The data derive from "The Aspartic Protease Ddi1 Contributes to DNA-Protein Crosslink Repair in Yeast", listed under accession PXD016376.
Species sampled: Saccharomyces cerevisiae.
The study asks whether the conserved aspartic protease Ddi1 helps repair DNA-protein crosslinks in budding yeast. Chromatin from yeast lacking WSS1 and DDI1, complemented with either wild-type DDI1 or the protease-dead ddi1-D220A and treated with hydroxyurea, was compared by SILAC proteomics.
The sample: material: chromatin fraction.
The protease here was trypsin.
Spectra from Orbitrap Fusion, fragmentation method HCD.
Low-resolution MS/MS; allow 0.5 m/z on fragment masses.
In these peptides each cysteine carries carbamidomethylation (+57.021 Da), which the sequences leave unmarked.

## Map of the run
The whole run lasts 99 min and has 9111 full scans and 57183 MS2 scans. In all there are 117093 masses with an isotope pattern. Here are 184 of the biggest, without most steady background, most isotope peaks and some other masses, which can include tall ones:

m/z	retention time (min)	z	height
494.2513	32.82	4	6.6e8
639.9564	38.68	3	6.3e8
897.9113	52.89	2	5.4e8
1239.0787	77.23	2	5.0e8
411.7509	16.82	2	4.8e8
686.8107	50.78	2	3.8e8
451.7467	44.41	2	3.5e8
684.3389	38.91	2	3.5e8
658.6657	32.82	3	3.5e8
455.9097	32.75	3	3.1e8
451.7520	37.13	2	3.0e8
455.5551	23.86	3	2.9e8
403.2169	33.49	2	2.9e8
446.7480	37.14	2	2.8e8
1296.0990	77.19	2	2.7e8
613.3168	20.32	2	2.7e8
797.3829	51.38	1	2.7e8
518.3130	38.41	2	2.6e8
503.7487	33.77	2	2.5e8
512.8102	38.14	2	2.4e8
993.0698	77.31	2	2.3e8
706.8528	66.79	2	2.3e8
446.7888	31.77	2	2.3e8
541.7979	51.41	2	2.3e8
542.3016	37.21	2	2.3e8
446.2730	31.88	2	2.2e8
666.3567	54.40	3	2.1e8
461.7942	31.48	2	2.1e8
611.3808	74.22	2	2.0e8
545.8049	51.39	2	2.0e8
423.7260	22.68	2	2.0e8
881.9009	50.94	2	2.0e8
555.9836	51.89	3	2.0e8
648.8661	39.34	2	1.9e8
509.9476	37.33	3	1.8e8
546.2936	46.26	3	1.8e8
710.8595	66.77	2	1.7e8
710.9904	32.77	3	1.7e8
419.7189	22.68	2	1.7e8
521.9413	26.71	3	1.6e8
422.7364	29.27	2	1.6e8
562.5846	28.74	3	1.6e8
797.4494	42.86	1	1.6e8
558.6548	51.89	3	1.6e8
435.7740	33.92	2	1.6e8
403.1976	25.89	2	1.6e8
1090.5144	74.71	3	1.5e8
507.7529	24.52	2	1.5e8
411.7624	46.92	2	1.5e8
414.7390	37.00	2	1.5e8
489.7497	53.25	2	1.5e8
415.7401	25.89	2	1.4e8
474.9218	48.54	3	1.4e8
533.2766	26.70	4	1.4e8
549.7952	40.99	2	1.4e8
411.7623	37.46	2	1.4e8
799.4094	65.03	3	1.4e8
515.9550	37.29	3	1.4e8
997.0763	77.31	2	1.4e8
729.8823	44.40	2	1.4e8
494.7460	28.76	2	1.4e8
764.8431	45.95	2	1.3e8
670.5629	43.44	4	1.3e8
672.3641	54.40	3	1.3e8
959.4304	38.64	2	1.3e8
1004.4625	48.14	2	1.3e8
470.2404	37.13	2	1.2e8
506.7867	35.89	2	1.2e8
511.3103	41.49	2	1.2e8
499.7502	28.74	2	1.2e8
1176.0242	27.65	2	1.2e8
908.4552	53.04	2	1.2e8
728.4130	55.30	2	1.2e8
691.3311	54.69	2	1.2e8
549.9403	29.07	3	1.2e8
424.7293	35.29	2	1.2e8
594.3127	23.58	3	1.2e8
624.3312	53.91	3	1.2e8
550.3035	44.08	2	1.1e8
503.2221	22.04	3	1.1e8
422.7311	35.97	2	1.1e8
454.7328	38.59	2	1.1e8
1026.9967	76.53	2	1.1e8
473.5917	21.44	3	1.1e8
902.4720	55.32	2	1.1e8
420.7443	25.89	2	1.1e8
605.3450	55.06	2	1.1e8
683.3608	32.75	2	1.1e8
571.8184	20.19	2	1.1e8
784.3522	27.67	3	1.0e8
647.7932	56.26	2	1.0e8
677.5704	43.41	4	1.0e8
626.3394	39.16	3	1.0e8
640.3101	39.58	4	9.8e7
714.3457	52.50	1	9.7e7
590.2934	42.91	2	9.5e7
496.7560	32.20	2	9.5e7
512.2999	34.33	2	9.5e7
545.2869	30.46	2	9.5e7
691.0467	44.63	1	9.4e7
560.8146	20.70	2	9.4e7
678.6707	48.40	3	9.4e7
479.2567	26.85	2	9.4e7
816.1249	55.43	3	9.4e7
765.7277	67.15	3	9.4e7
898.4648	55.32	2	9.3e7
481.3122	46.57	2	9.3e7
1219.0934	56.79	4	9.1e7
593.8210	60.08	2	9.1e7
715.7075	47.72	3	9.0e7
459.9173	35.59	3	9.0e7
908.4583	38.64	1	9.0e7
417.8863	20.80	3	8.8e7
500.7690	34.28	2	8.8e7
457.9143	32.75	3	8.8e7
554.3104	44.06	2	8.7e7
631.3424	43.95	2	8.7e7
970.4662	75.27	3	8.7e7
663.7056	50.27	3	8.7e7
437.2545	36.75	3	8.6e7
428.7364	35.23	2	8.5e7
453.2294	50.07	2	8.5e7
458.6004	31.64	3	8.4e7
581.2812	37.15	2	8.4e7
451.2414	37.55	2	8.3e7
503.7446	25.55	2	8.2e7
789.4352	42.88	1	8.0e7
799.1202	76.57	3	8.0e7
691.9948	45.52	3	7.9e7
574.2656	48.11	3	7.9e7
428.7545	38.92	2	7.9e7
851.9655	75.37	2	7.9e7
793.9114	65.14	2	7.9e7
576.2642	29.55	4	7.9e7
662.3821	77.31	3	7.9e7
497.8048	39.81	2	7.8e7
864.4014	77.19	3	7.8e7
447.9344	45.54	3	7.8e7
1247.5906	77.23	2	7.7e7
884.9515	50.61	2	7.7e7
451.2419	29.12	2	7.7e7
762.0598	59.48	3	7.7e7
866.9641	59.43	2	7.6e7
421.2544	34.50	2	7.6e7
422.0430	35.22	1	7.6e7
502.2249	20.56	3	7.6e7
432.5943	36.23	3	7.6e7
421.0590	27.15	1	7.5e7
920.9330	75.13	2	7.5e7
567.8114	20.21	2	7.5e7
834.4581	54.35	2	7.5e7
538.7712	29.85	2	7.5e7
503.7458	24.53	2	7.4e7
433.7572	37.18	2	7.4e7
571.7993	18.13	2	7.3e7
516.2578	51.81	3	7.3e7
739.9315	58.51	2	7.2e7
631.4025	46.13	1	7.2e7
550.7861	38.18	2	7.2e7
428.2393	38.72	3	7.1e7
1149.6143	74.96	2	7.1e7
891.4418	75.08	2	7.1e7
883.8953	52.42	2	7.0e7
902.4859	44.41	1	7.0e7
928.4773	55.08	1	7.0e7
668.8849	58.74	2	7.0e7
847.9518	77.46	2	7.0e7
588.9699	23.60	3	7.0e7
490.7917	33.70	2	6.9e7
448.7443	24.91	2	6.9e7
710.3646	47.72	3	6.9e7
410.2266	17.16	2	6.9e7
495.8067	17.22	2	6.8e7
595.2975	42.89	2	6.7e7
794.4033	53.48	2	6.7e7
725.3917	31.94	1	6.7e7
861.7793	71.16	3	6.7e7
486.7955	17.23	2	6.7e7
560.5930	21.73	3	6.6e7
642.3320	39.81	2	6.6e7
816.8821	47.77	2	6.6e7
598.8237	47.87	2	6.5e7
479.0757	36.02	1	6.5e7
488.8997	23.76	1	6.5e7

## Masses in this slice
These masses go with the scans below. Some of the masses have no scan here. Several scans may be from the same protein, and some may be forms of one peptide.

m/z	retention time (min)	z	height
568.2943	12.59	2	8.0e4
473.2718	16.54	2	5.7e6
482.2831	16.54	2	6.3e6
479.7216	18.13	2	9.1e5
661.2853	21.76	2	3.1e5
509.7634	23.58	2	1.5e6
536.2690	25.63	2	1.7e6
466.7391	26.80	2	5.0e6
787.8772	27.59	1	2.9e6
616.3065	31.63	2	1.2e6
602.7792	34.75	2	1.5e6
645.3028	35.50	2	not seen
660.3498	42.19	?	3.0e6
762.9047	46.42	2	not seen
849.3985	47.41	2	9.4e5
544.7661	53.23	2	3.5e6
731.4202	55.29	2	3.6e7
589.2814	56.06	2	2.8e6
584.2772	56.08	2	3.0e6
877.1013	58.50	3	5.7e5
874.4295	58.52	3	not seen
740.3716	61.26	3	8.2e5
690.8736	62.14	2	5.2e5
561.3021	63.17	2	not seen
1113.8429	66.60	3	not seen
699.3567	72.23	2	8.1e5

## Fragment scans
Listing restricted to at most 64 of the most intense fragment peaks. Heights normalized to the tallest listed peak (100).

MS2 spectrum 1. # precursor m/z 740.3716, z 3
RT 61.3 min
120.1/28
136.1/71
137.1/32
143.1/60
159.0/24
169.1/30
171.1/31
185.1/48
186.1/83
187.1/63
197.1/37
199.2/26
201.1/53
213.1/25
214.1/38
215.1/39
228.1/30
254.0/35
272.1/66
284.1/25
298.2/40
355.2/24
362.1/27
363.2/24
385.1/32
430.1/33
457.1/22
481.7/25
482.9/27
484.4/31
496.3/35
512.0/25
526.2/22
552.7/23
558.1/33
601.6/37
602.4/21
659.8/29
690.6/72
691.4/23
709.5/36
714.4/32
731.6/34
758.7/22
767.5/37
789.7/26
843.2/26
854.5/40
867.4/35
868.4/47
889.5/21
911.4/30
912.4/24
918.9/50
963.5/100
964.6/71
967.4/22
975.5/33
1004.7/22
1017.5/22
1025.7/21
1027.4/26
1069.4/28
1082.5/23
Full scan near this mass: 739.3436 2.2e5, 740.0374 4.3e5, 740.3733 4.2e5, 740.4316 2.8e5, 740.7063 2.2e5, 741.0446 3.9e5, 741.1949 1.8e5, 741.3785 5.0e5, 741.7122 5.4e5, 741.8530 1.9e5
Peak annotations:
1027.4 → y8
767.5 → y13²⁺
512.0 → y13³⁺
867.4 → y15²⁺
143.1 → b2
272.1 → b3
496.3 → b10²⁺
355.2 → b4-H2O
120.1 → imm(F)
Match: AAETLSIAFSNSPAFHFICK(+8.01) - probable
Source protein: Uncharacterized protein YDR391C (YDR391C, Q04170)

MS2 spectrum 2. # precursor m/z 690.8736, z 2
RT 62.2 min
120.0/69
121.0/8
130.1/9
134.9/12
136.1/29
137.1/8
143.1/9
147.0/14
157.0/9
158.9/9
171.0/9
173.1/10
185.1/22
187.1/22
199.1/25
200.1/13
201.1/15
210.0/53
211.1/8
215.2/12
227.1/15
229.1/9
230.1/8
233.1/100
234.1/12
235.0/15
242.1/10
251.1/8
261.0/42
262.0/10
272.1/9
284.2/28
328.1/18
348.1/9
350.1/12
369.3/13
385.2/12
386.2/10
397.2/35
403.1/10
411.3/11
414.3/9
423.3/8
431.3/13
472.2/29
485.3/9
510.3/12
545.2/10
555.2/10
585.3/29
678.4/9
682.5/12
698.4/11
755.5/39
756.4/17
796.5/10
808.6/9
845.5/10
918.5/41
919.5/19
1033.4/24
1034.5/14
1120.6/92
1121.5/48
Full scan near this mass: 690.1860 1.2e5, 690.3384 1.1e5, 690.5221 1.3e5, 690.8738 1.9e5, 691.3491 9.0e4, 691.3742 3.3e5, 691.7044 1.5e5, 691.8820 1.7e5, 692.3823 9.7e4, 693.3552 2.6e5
Peak annotations:
185.1 → y1
272.1 → y2
385.2 → y3
472.2 → y4
585.3 → y5
698.4 → y6
755.5 → y7
918.5 → y8
1033.4 → y9
1120.6 → y10
261.0 → b2
348.1 → b3
796.5 → b7
233.1 → a2
120.0 → imm(F)
136.1 → imm(Y)
756.4 → y7 M+1
919.5 → y8 M+1
1034.5 → y9 M+1
1121.5 → y10 M+1
Match: IFSDYGLLSLSR(+10.01) - secure
Source protein: Mannosyl-oligosaccharide glucosidase (CWH41, P53008)

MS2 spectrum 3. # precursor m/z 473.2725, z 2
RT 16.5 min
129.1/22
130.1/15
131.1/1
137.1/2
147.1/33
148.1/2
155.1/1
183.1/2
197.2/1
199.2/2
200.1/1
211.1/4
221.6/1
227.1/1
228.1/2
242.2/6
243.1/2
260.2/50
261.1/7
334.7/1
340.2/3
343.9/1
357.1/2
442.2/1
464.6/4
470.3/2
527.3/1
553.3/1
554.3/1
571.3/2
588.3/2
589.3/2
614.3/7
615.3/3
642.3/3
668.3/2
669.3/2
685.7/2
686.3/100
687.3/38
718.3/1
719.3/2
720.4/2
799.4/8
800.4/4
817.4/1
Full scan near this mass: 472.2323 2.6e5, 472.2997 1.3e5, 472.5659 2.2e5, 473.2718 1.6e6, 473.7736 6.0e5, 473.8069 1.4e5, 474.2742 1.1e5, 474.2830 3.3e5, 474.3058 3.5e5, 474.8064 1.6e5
Peak annotations:
147.1 → y1
260.2 → y2
228.1 → b2
357.1 → b3
470.3 → b4
686.3 → b6
799.4 → b7
129.1 → y1-H2O
242.2 → y2-H2O
211.1 → b2-NH3
340.2 → b3-NH3
687.3 → b6 M+1
800.4 → b7 M+1
Match: AREITDIK - secure
Source protein: Large ribosomal subunit protein eL38 (RPL38, P49167)

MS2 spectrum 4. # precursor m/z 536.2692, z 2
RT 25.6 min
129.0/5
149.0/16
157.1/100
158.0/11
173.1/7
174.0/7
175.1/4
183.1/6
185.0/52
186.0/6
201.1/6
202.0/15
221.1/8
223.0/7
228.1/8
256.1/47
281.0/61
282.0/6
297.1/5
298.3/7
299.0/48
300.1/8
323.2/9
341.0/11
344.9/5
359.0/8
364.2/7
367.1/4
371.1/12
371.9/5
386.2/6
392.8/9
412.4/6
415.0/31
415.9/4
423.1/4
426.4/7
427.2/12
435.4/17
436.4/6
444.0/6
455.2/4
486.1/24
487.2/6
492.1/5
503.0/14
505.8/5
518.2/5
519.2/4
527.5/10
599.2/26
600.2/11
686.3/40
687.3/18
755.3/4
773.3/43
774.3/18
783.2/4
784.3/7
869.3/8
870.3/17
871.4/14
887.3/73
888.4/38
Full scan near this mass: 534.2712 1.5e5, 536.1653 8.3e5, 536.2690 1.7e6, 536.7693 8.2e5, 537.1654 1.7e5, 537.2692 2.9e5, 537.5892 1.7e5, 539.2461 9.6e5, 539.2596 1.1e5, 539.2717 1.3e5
Peak annotations:
256.1 → y2
371.1 → y3
486.1 → y4
599.2 → y5
686.3 → y6
773.3 → y7
887.3 → y8
299.0 → b3
386.2 → b4
755.3 → y7-H2O
281.0 → b3-H2O
455.2 → b5-H2O
157.1 → a2
185.0 → y1 or b2
869.3 → b9-H2O or y8-H2O
870.3 → b9-NH3 or y8-NH3
527.5 → p-H2O²⁺
487.2 → y4 M+1
600.2 → y5 M+1
687.3 → y6 M+1
774.3 → y7 M+1
888.4 → y8 M+1
Match: ALNSSLDDAR(+10.01) - secure
Source protein: Protein transport protein SEC24 (SEC24, P40482)

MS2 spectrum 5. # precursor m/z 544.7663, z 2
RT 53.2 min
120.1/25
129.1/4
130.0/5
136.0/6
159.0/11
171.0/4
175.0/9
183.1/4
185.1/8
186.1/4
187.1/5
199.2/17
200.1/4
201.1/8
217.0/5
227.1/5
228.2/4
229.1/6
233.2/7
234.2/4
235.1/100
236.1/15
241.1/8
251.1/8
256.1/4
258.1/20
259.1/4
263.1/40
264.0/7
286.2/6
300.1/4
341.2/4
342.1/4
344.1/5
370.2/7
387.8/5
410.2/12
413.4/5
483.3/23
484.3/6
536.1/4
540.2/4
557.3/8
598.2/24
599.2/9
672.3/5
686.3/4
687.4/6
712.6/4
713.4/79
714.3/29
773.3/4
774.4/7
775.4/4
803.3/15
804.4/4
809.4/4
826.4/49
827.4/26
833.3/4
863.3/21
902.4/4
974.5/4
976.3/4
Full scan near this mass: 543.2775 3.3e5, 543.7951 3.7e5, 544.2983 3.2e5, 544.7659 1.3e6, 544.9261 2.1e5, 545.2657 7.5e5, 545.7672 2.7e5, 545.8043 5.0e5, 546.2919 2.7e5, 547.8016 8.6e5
Peak annotations:
185.1 → y1
256.1 → y2
370.2 → y3
483.3 → y4
598.2 → y5
713.4 → y6
826.4 → y7
263.1 → b2
833.3 → b7
809.4 → y7-NH3
235.1 → a2
120.1 → imm(F)
484.3 → y4 M+1
599.2 → y5 M+1
714.3 → y6 M+1
827.4 → y7 M+1
Match: DFIDDLNAR(+10.01) - secure
Source protein: Uncharacterized protein YDR391C (YDR391C, Q04170)

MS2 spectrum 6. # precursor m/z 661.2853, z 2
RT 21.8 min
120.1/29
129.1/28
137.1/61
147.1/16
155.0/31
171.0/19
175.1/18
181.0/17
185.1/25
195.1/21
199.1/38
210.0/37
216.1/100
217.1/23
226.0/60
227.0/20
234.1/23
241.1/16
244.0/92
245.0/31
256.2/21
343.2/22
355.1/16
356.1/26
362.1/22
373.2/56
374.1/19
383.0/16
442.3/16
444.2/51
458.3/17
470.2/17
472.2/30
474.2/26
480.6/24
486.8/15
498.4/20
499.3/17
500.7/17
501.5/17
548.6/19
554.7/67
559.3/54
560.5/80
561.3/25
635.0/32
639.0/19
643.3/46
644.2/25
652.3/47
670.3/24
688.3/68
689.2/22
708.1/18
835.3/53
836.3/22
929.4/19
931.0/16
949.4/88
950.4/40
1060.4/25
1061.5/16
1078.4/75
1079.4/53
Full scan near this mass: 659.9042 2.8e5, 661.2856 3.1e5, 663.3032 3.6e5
Peak annotations:
155.0 → y1
256.2 → y2
343.2 → y3
444.2 → y4
559.3 → y5
688.3 → y6
835.3 → y7
949.4 → y8
1078.4 → y9
244.0 → b2
373.2 → b3
137.1 → y1-H2O
670.3 → y6-H2O
1060.4 → y9-H2O
226.0 → b2-H2O
355.1 → b3-H2O
356.1 → b3-NH3
216.1 → a2
652.3 → p-H2O²⁺
120.1 → imm(F)
374.1 → b3 M+1
689.2 → y6 M+1
836.3 → y7 M+1
950.4 → y8 M+1
1061.5 → y9-H2O M+1
1079.4 → y9 M+1
Match: NEENFEDTSTK(+8.01) - secure
Source protein: Membrane-anchored lipid-binding protein YSP2 (YSP2, Q06681)

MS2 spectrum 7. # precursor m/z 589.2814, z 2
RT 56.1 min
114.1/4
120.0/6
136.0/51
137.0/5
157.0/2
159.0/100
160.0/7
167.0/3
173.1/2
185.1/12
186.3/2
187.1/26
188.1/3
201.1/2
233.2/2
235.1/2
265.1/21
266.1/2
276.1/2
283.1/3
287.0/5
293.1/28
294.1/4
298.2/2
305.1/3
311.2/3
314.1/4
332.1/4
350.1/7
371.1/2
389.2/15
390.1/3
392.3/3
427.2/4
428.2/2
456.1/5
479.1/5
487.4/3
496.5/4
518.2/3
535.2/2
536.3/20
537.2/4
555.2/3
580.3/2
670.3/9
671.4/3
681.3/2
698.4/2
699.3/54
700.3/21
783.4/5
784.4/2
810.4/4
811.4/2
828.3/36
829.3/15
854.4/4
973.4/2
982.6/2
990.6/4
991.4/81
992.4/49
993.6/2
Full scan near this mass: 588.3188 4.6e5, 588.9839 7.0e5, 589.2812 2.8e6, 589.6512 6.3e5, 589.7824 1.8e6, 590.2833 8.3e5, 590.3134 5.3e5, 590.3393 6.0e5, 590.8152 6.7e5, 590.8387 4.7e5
Peak annotations:
185.1 → y1
389.2 → y3
536.3 → y4
699.3 → y5
828.3 → y6
991.4 → y7
187.1 → b2
350.1 → b3
479.1 → b4
167.0 → y1-H2O
314.1 → y2-H2O
371.1 → y3-H2O
518.2 → y4-H2O
681.3 → y5-H2O
810.4 → y6-H2O
973.4 → y7-H2O
159.0 → a2
120.0 → imm(F)
136.0 → imm(Y)
390.1 → y3 M+1
537.2 → y4 M+1
700.3 → y5 M+1
829.3 → y6 M+1
992.4 → y7 M+1
Match: SVYEYFGFR(+10.01) - secure
Source protein: Uncharacterized protein YDR391C (YDR391C, Q04170)

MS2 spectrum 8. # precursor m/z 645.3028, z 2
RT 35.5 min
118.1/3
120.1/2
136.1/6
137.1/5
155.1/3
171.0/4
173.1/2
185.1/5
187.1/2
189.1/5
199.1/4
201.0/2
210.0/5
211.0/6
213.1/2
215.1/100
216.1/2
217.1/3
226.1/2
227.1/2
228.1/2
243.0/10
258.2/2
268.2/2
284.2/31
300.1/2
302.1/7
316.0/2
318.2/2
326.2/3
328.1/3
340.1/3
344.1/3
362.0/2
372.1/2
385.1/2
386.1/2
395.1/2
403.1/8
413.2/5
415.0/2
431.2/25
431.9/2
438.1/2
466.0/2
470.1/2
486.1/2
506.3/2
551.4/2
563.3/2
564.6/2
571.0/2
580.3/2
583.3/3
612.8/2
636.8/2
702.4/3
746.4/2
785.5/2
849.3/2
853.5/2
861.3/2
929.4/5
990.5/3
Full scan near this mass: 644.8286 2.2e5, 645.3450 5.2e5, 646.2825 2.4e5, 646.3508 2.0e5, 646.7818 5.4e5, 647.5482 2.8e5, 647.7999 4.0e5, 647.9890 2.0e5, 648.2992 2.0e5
Peak annotations:
155.1 → y1
268.2 → y2
583.3 → y5
431.2 → y7²⁺
990.5 → y8
171.0 → b2
300.1 → b3
136.1 → imm(Y)
Match: IGEEDYGEEIK(+8.01) - probable
Source protein: Kinetochore-associated protein MTW1 (MTW1, P39731)

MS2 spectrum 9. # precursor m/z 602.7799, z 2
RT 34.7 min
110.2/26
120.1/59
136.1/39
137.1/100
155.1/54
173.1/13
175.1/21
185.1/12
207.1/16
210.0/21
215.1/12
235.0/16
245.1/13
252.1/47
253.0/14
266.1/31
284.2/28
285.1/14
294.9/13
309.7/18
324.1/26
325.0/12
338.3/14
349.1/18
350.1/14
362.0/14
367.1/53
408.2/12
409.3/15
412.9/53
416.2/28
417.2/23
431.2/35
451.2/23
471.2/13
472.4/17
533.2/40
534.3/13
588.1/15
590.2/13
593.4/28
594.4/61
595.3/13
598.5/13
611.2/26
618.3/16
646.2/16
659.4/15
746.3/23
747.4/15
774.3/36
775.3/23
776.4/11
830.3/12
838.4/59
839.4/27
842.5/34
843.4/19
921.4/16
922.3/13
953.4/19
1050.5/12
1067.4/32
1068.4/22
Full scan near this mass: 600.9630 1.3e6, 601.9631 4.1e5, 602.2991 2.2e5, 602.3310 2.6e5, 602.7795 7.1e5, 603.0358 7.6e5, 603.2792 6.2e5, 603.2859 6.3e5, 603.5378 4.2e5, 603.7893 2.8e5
Peak annotations:
155.1 → y1
284.2 → y2
431.2 → y3
838.4 → y6
953.4 → y7
1067.4 → y8
252.1 → b2
367.1 → b3
611.2 → b5
774.3 → b6
921.4 → b7
137.1 → y1-H2O
266.1 → y2-H2O
235.0 → b2-NH3
349.1 → b3-H2O
746.3 → a6
1050.5 → b8 or y8-NH3
120.1 → imm(F)
136.1 → imm(Y)
775.3 → b6 M+1
839.4 → y6 M+1
1068.4 → y8 M+1
Match: HNDPFYFEK(+8.01) - secure
Source protein: Chorismate synthase ARO2 (ARO2, P28777)

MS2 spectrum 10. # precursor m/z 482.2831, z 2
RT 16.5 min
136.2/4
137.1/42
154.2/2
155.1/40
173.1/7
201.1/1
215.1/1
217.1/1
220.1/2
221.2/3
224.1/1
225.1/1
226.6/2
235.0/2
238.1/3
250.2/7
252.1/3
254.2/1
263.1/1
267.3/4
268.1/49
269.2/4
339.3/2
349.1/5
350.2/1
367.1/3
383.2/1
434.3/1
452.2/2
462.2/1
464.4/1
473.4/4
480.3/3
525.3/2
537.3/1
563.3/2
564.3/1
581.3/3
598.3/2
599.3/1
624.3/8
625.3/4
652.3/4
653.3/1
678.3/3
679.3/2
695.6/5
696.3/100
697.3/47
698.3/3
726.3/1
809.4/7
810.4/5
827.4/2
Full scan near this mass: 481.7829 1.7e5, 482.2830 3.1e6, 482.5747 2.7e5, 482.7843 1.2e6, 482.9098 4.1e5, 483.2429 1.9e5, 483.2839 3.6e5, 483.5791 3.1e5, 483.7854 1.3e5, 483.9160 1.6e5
Peak annotations:
155.1 → y1
268.1 → y2
238.1 → b2
367.1 → b3
480.3 → b4
581.3 → b5
696.3 → b6
809.4 → b7
137.1 → y1-H2O
250.2 → y2-H2O
221.2 → b2-NH3
563.3 → b5-H2O
678.3 → b6-H2O
473.4 → p-H2O²⁺
697.3 → b6 M+1
810.4 → b7 M+1
Match: AR(+10.01)EITDIK(+8.01) - secure
Source protein: Large ribosomal subunit protein eL38 (RPL38, P49167)

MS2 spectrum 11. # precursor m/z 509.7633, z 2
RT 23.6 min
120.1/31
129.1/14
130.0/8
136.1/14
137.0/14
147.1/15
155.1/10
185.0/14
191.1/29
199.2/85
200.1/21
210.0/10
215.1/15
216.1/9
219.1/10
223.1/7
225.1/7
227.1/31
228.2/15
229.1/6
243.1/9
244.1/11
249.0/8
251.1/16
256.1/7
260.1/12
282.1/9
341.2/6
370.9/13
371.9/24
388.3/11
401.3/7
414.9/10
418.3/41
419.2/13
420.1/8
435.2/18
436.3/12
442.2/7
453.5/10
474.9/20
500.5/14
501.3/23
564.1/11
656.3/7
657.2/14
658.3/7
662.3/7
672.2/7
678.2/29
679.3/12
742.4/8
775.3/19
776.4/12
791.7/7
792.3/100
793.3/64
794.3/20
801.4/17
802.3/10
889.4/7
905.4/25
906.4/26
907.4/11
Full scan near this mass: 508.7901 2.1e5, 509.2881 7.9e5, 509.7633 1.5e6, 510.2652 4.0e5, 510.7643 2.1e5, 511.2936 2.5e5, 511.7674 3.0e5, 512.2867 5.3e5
Peak annotations:
185.0 → y1
435.2 → y3
564.1 → y4
678.2 → y5
792.3 → y6
905.4 → y7
227.1 → b2
341.2 → b3
199.2 → a2
136.1 → imm(Y)
679.3 → y5 M+1
793.3 → y6 M+1
Match: ILNNESYR(+10.01) - secure
Source protein: Protein transport protein SEC24 (SEC24, P40482)

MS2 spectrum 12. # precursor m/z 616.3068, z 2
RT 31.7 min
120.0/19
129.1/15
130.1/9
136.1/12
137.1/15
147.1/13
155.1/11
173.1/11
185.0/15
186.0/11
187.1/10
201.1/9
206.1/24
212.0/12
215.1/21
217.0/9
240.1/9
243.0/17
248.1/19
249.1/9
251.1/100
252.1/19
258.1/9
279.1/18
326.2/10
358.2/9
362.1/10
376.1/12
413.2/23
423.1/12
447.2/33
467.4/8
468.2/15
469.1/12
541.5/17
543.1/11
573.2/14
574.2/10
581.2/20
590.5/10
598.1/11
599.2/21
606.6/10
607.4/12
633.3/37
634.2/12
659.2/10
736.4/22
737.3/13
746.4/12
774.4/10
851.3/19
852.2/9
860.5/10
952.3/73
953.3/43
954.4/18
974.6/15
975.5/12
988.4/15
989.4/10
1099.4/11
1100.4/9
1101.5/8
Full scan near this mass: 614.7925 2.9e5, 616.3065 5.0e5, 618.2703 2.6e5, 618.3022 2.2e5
Peak annotations:
147.1 → y1
248.1 → y2
376.1 → y3
447.2 → y4
633.3 → y5
746.4 → y6
860.5 → y7
974.6 → y8
258.1 → b2
599.2 → b5
129.1 → y1-H2O
358.2 → y3-H2O
240.1 → b2-H2O
468.2 → b4-H2O
581.2 → b5-H2O
607.4 → p-H2O²⁺
634.2 → y5 M+1
Match: EQNNLWAQTK - secure
Source protein: Inner nuclear membrane protein HEH2 (HEH2, Q03281)

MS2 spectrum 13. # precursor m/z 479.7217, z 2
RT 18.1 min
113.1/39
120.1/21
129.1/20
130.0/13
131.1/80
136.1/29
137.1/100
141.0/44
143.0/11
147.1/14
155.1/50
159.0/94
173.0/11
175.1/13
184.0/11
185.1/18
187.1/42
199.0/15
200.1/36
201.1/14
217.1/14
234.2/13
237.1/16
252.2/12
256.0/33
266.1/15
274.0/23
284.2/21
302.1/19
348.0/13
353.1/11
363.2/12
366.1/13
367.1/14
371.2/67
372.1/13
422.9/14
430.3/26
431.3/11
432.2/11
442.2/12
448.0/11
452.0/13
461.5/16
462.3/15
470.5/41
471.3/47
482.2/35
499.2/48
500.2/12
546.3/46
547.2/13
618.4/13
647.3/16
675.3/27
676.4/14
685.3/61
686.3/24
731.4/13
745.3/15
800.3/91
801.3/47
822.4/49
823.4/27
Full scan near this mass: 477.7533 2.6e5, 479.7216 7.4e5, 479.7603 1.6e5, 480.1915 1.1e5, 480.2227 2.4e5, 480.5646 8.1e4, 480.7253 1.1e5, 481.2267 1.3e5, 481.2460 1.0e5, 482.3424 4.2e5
Peak annotations:
155.1 → y1
284.2 → y2
371.2 → y3
499.2 → y4
685.3 → y5
800.3 → y6
274.0 → b3
675.3 → b6
137.1 → y1-H2O
266.1 → y2-H2O
353.1 → y3-H2O
141.0 → b2-H2O
256.0 → b3-H2O
131.1 → a2
432.2 → a4
647.3 → a6
442.2 → b4-H2O or y7-H2O²⁺
470.5 → p-H2O²⁺
372.1 → y3 M+1
500.2 → y4 M+1
676.4 → b6 M+1
686.3 → y5 M+1
801.3 → y6 M+1
Match: GTDWQSEK(+8.01) - secure
Source protein: Uncharacterized protein YHR127W (YHR127W, P38833)

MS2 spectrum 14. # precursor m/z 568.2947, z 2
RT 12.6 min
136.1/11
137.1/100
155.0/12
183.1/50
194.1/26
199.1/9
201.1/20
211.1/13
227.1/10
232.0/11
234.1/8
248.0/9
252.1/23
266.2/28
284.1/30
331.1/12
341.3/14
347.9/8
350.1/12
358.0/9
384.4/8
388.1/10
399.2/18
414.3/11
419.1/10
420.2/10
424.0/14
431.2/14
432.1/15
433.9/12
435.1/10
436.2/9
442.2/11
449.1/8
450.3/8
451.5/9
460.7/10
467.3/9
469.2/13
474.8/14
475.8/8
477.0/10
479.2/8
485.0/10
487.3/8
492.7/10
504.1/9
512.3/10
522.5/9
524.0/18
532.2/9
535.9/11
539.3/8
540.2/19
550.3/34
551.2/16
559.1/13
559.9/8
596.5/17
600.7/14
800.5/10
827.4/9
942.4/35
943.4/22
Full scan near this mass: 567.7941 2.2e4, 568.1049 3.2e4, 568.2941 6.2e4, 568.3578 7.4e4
Peak annotations:
155.0 → y1
284.1 → y2
399.2 → y3
512.3 → y4
827.4 → y7
414.3 → y7²⁺
942.4 → y8
194.1 → b2
424.0 → b4
137.1 → y1-H2O
943.4 → y8 M+1
Match: GK(+8.01)DDTVIDEK(+8.01) - secure
Source protein: Membrane-anchored lipid-binding protein YSP2 (YSP2, Q06681)

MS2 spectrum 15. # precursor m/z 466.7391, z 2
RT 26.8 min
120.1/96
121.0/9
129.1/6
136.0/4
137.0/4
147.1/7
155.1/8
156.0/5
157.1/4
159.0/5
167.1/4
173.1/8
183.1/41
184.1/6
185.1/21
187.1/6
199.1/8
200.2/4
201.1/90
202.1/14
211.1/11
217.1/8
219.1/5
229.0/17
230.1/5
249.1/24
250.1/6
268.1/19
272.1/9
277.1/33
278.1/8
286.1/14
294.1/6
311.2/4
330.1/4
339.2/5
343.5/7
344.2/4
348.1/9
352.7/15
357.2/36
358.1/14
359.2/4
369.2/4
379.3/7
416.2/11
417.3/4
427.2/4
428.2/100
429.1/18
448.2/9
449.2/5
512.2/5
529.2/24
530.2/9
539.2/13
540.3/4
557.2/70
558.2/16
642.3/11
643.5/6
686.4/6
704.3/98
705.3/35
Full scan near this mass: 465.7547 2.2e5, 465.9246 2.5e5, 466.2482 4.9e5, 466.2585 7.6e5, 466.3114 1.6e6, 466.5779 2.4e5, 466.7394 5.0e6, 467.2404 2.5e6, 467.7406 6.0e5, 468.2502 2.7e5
Peak annotations:
185.1 → y1
286.1 → y2
357.2 → y3
428.2 → y4
557.2 → y5
704.3 → y6
352.7 → y6²⁺
229.0 → b2
167.1 → y1-H2O
268.1 → y2-H2O
339.2 → y3-H2O
539.2 → y5-H2O
686.4 → y6-H2O
211.1 → b2-H2O
201.1 → a2
348.1 → a3
120.1 → imm(F)
429.1 → y4 M+1
540.3 → y5-H2O M+1
705.3 → y6 M+1
Match: EVFEAATR(+10.01) - secure
Source protein: GTP-binding protein RHO1 (RHO1, P06780)

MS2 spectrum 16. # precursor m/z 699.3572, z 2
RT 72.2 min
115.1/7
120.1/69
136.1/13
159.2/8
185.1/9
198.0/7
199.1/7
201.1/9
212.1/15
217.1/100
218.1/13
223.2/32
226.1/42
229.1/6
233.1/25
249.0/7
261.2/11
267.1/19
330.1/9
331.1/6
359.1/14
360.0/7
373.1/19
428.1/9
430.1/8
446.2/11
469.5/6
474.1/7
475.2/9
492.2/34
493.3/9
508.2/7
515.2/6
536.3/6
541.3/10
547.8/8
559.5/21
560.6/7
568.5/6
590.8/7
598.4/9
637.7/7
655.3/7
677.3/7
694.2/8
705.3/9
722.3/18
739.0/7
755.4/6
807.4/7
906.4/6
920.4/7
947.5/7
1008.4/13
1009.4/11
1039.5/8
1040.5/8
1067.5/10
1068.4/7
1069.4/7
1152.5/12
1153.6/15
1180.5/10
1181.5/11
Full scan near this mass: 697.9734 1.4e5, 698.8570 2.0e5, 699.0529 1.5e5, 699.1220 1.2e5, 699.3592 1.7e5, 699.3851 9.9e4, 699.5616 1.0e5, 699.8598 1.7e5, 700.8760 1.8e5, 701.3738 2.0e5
Peak annotations: none made
Match: none found

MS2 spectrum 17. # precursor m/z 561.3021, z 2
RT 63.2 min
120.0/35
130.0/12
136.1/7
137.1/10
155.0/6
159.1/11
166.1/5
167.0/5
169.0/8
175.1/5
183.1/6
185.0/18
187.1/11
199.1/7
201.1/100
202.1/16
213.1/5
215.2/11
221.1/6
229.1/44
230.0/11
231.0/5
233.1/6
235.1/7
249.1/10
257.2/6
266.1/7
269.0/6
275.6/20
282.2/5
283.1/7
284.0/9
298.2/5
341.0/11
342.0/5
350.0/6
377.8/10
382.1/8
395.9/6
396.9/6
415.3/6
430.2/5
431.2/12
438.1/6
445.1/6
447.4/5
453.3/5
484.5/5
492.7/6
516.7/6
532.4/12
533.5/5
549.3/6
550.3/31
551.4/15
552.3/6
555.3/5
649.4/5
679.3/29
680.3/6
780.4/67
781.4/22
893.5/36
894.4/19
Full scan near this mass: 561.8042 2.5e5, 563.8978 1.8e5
Peak annotations:
155.0 → y1
284.0 → y2
431.2 → y3
532.4 → y4
679.3 → y5
780.4 → y6
893.5 → y7
229.1 → b2
137.1 → y1-H2O
266.1 → y2-H2O
201.1 → a2
415.3 → a4
120.0 → imm(F)
533.5 → y4 M+1
680.3 → y5 M+1
781.4 → y6 M+1
894.4 → y7 M+1
Match: DLITFTFEK(+8.01) - secure
Source protein: KH domain-containing protein YLL032C (YLL032C, Q07834)

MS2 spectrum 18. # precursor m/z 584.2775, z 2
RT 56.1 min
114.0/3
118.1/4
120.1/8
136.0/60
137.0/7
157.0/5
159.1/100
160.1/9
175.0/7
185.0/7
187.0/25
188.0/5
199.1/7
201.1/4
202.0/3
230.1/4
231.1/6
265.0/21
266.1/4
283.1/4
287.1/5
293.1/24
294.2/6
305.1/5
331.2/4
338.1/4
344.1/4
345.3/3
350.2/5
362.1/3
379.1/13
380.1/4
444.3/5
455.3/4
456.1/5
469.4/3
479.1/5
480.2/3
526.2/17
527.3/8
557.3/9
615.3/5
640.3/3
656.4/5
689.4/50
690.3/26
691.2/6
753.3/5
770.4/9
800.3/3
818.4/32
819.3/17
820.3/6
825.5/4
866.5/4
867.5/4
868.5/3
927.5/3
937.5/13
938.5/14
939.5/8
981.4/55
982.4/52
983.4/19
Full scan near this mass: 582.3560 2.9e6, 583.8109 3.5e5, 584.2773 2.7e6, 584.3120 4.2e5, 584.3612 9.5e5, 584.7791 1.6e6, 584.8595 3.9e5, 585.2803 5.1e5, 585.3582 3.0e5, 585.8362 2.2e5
Relative to scan 7, the neutral mass is about 10.01 Da lighter. The peaks in common include that scan's b2, b3 and b4. Moved by the same mass: scan 7's y1 to 175.0, y3 to 379.1, y4 to 526.2, y5 to 689.4, y6 to 818.4.
Peak annotations:
175.0 → y1
379.1 → y3
526.2 → y4
689.4 → y5
818.4 → y6
981.4 → y7
187.0 → b2
350.2 → b3
479.1 → b4
157.0 → y1-H2O
305.1 → y2-NH3
362.1 → y3-NH3
800.3 → y6-H2O
159.1 → a2
120.1 → imm(F)
136.0 → imm(Y)
380.1 → y3 M+1
690.3 → y5 M+1
819.3 → y6 M+1
Match: SVYEYFGFR - secure
Source protein: Uncharacterized protein YDR391C (YDR391C, Q04170)

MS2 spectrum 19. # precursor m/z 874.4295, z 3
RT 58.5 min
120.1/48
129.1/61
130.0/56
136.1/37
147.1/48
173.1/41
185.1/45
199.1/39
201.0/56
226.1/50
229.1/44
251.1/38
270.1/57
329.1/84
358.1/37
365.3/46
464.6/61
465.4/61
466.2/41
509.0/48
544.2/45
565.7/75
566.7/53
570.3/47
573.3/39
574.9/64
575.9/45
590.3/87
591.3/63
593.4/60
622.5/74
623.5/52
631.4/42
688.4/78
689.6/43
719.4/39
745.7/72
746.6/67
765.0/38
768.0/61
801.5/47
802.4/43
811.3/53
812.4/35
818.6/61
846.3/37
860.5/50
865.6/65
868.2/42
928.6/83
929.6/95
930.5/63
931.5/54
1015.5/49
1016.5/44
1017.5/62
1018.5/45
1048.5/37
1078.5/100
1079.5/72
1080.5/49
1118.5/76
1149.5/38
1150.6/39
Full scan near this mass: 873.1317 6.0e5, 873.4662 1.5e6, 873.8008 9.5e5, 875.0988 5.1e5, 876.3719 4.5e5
Peak annotations:
147.1 → y1
688.4 → y5
801.5 → y6
930.5 → y7
1017.5 → y8
1118.5 → y9
251.1 → b2
365.3 → b3
593.4 → b5
631.4 → b11²⁺
846.3 → b15²⁺ or y14²⁺
136.1 → imm(Y)
689.6 → y5 M+1
1018.5 → y8 M+1
Match: LHNIDPQLTNDEITSELSQYYK - secure
Source protein: Small ribosomal subunit protein uS9m (MRPS9, P38120)

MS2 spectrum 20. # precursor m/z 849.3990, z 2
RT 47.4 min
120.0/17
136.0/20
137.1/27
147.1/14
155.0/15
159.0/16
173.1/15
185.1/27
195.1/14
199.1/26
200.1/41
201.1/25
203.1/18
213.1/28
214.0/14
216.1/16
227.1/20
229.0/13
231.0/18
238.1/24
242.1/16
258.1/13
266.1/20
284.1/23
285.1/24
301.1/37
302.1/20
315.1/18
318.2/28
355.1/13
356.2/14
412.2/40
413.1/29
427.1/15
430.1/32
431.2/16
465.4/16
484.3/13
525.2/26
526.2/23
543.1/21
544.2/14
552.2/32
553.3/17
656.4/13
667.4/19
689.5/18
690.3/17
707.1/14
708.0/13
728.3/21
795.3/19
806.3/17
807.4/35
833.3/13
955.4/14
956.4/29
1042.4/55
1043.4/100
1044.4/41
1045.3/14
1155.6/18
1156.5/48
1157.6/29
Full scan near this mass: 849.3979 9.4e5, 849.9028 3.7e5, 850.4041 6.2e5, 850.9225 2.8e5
Peak annotations:
155.0 → y1
318.2 → y2
465.4 → y3
552.2 → y4
667.4 → y5
795.3 → y6
955.4 → y7
1042.4 → y8
1155.6 → y9
231.0 → b2
430.1 → b4
543.1 → b5
656.4 → b6
137.1 → y1-H2O
301.1 → y2-NH3
213.1 → b2-H2O
284.1 → b3-H2O
412.2 → b4-H2O
525.2 → b5-H2O
203.1 → a2
120.0 → imm(F)
136.0 → imm(Y)
Match: ETAQLLSCQDSFYK(+8.01) - secure
Source protein: Protein transport protein SEC24 (SEC24, P40482)

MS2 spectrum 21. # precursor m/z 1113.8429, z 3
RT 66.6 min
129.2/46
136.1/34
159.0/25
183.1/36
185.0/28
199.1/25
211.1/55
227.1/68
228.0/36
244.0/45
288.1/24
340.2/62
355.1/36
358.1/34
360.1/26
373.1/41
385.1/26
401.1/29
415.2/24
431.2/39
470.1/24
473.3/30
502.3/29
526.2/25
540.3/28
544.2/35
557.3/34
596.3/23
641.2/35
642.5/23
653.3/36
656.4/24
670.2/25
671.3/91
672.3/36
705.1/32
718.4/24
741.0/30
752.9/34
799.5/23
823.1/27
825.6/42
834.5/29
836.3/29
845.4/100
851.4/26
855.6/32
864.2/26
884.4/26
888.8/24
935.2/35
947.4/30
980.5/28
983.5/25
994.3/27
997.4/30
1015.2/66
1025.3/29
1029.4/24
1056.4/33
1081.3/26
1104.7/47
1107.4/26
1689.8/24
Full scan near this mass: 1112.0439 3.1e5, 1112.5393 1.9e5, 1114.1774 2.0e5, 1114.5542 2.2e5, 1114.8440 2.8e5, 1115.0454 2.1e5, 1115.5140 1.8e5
Peak annotations:
360.1 → y4
431.2 → y5
544.2 → y6
1689.8 → y15
845.4 → y15²⁺
1015.2 → y18²⁺
244.0 → b2
671.3 → b6
385.1 → b7²⁺
1025.3 → b10
656.4 → b13²⁺
705.1 → b14²⁺
825.6 → b16²⁺
129.2 → y1-H2O
526.2 → y6-H2O
836.3 → y15-H2O²⁺
540.3 → b5-H2O
653.3 → b6-H2O
1104.7 → b21-H2O²⁺
136.1 → imm(Y)
159.0 → imm(W)
672.3 → b6 M+1
Match: GWADKLPAGEDGNPLEPEMMSDEYYIAAAAK - probable
Source protein: Eukaryotic initiation factor 4F subunit p130 (TIF4632, P39936)

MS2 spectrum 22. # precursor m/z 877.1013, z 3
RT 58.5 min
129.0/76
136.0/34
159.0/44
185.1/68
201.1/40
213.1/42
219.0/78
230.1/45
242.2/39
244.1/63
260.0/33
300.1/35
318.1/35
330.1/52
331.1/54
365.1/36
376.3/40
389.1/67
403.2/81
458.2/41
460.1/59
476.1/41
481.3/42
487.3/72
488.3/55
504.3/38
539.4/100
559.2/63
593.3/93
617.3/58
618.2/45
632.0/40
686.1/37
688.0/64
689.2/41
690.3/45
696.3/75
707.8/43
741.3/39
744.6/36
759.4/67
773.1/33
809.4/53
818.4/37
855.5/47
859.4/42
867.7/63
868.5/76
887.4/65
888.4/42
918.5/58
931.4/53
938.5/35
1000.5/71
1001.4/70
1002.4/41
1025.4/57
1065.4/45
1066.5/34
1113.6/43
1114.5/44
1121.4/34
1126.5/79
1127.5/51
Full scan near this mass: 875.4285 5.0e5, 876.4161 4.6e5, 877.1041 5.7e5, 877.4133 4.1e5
Compared with scan 19, this peptide measures about 8.02 Da heavier. The peaks in common include that scan's b3 and b5. Shifted by that mass: scan 19's y5 to 696.3, y6 to 809.4, y7 to 938.5, y8 to 1025.4, y9 to 1126.5.
Peak annotations:
318.1 → y2
481.3 → y3
696.3 → y5
809.4 → y6
938.5 → y7
1025.4 → y8
1126.5 → y9
365.1 → b3
593.3 → b5
690.3 → b6
818.4 → b7
931.4 → b8
136.0 → imm(Y)
1127.5 → y9 M+1
Match: LHNIDPQLTNDEITSELSQYYK(+8.01) - secure
Source protein: Small ribosomal subunit protein uS9m (MRPS9, P38120)

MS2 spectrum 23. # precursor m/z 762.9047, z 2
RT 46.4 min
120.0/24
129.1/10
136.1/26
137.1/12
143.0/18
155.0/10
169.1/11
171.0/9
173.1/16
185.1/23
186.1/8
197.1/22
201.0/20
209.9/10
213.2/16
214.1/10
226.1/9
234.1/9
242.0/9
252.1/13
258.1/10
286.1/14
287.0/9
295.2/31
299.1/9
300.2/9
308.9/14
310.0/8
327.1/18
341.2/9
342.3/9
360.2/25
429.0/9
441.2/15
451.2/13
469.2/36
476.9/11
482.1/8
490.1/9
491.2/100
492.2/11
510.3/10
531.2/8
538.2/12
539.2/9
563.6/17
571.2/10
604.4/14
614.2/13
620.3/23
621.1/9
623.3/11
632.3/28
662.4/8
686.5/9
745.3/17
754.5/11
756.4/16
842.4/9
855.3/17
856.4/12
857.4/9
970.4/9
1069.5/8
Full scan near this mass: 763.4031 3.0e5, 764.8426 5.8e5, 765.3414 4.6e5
Peak annotations:
756.4 → y7
855.3 → y8
970.4 → y9
213.2 → b2
295.2 → b3-NH3
185.1 → y1 or a2
441.2 → y4 or b4
538.2 → y5 or b5-NH3
120.0 → imm(F)
Match: VLVENDVAFPANAR(+10.01) - favoured
Source protein: Inner nuclear membrane protein HEH2 (HEH2, Q03281), if the peptide is right

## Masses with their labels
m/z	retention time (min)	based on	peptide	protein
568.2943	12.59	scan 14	GK(+8.01)DDTVIDEK(+8.01)	YSP2
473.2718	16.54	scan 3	AREITDIK	RPL38
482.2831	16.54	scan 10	AR(+10.01)EITDIK(+8.01)	RPL38
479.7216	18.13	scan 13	GTDWQSEK(+8.01)	YHR127W
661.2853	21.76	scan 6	NEENFEDTSTK(+8.01)	YSP2
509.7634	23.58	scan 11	ILNNESYR(+10.01)	SEC24
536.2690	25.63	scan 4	ALNSSLDDAR(+10.01)	SEC24
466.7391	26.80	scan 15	EVFEAATR(+10.01)	RHO1
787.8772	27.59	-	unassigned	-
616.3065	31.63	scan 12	EQNNLWAQTK	HEH2
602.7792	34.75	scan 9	HNDPFYFEK(+8.01)	ARO2
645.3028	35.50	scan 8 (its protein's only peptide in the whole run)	IGEEDYGEEIK(+8.01)	MTW1 (rests on one peptide)
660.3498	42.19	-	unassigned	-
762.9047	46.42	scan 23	VLVENDVAFPANAR(+10.01) (uncertain)	HEH2, if the peptide is right
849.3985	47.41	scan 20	ETAQLLSCQDSFYK(+8.01)	SEC24
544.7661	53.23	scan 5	DFIDDLNAR(+10.01)	YDR391C
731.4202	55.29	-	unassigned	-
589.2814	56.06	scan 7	SVYEYFGFR(+10.01)	YDR391C
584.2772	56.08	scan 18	SVYEYFGFR	YDR391C
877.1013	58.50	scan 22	LHNIDPQLTNDEITSELSQYYK(+8.01)	MRPS9
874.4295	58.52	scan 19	LHNIDPQLTNDEITSELSQYYK	MRPS9
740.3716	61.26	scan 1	AAETLSIAFSNSPAFHFICK(+8.01)	YDR391C
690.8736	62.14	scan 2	IFSDYGLLSLSR(+10.01)	CWH41
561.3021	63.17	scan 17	DLITFTFEK(+8.01)	YLL032C
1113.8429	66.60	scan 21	GWADKLPAGEDGNPLEPEMMSDEYYIAAAAK	TIF4632
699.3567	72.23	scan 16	unassigned	-

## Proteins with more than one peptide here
- Scans 1, 5, 7 and 18: 3 peptides of Uncharacterized protein YDR391C (YDR391C, Q04170). These scans cover residues 33-52, 115-123 and 182-190 of its 232 residues.
- Scans 4, 11 and 20: 3 peptides of Protein transport protein SEC24 (SEC24, P40482). These scans cover residues 471-484, 663-672 and 907-914 of its 926 residues.
- Scans 6 and 14: 2 peptides of Membrane-anchored lipid-binding protein YSP2 (YSP2, Q06681). These scans cover residues 1057-1066 and 1253-1263 of its 1438 residues.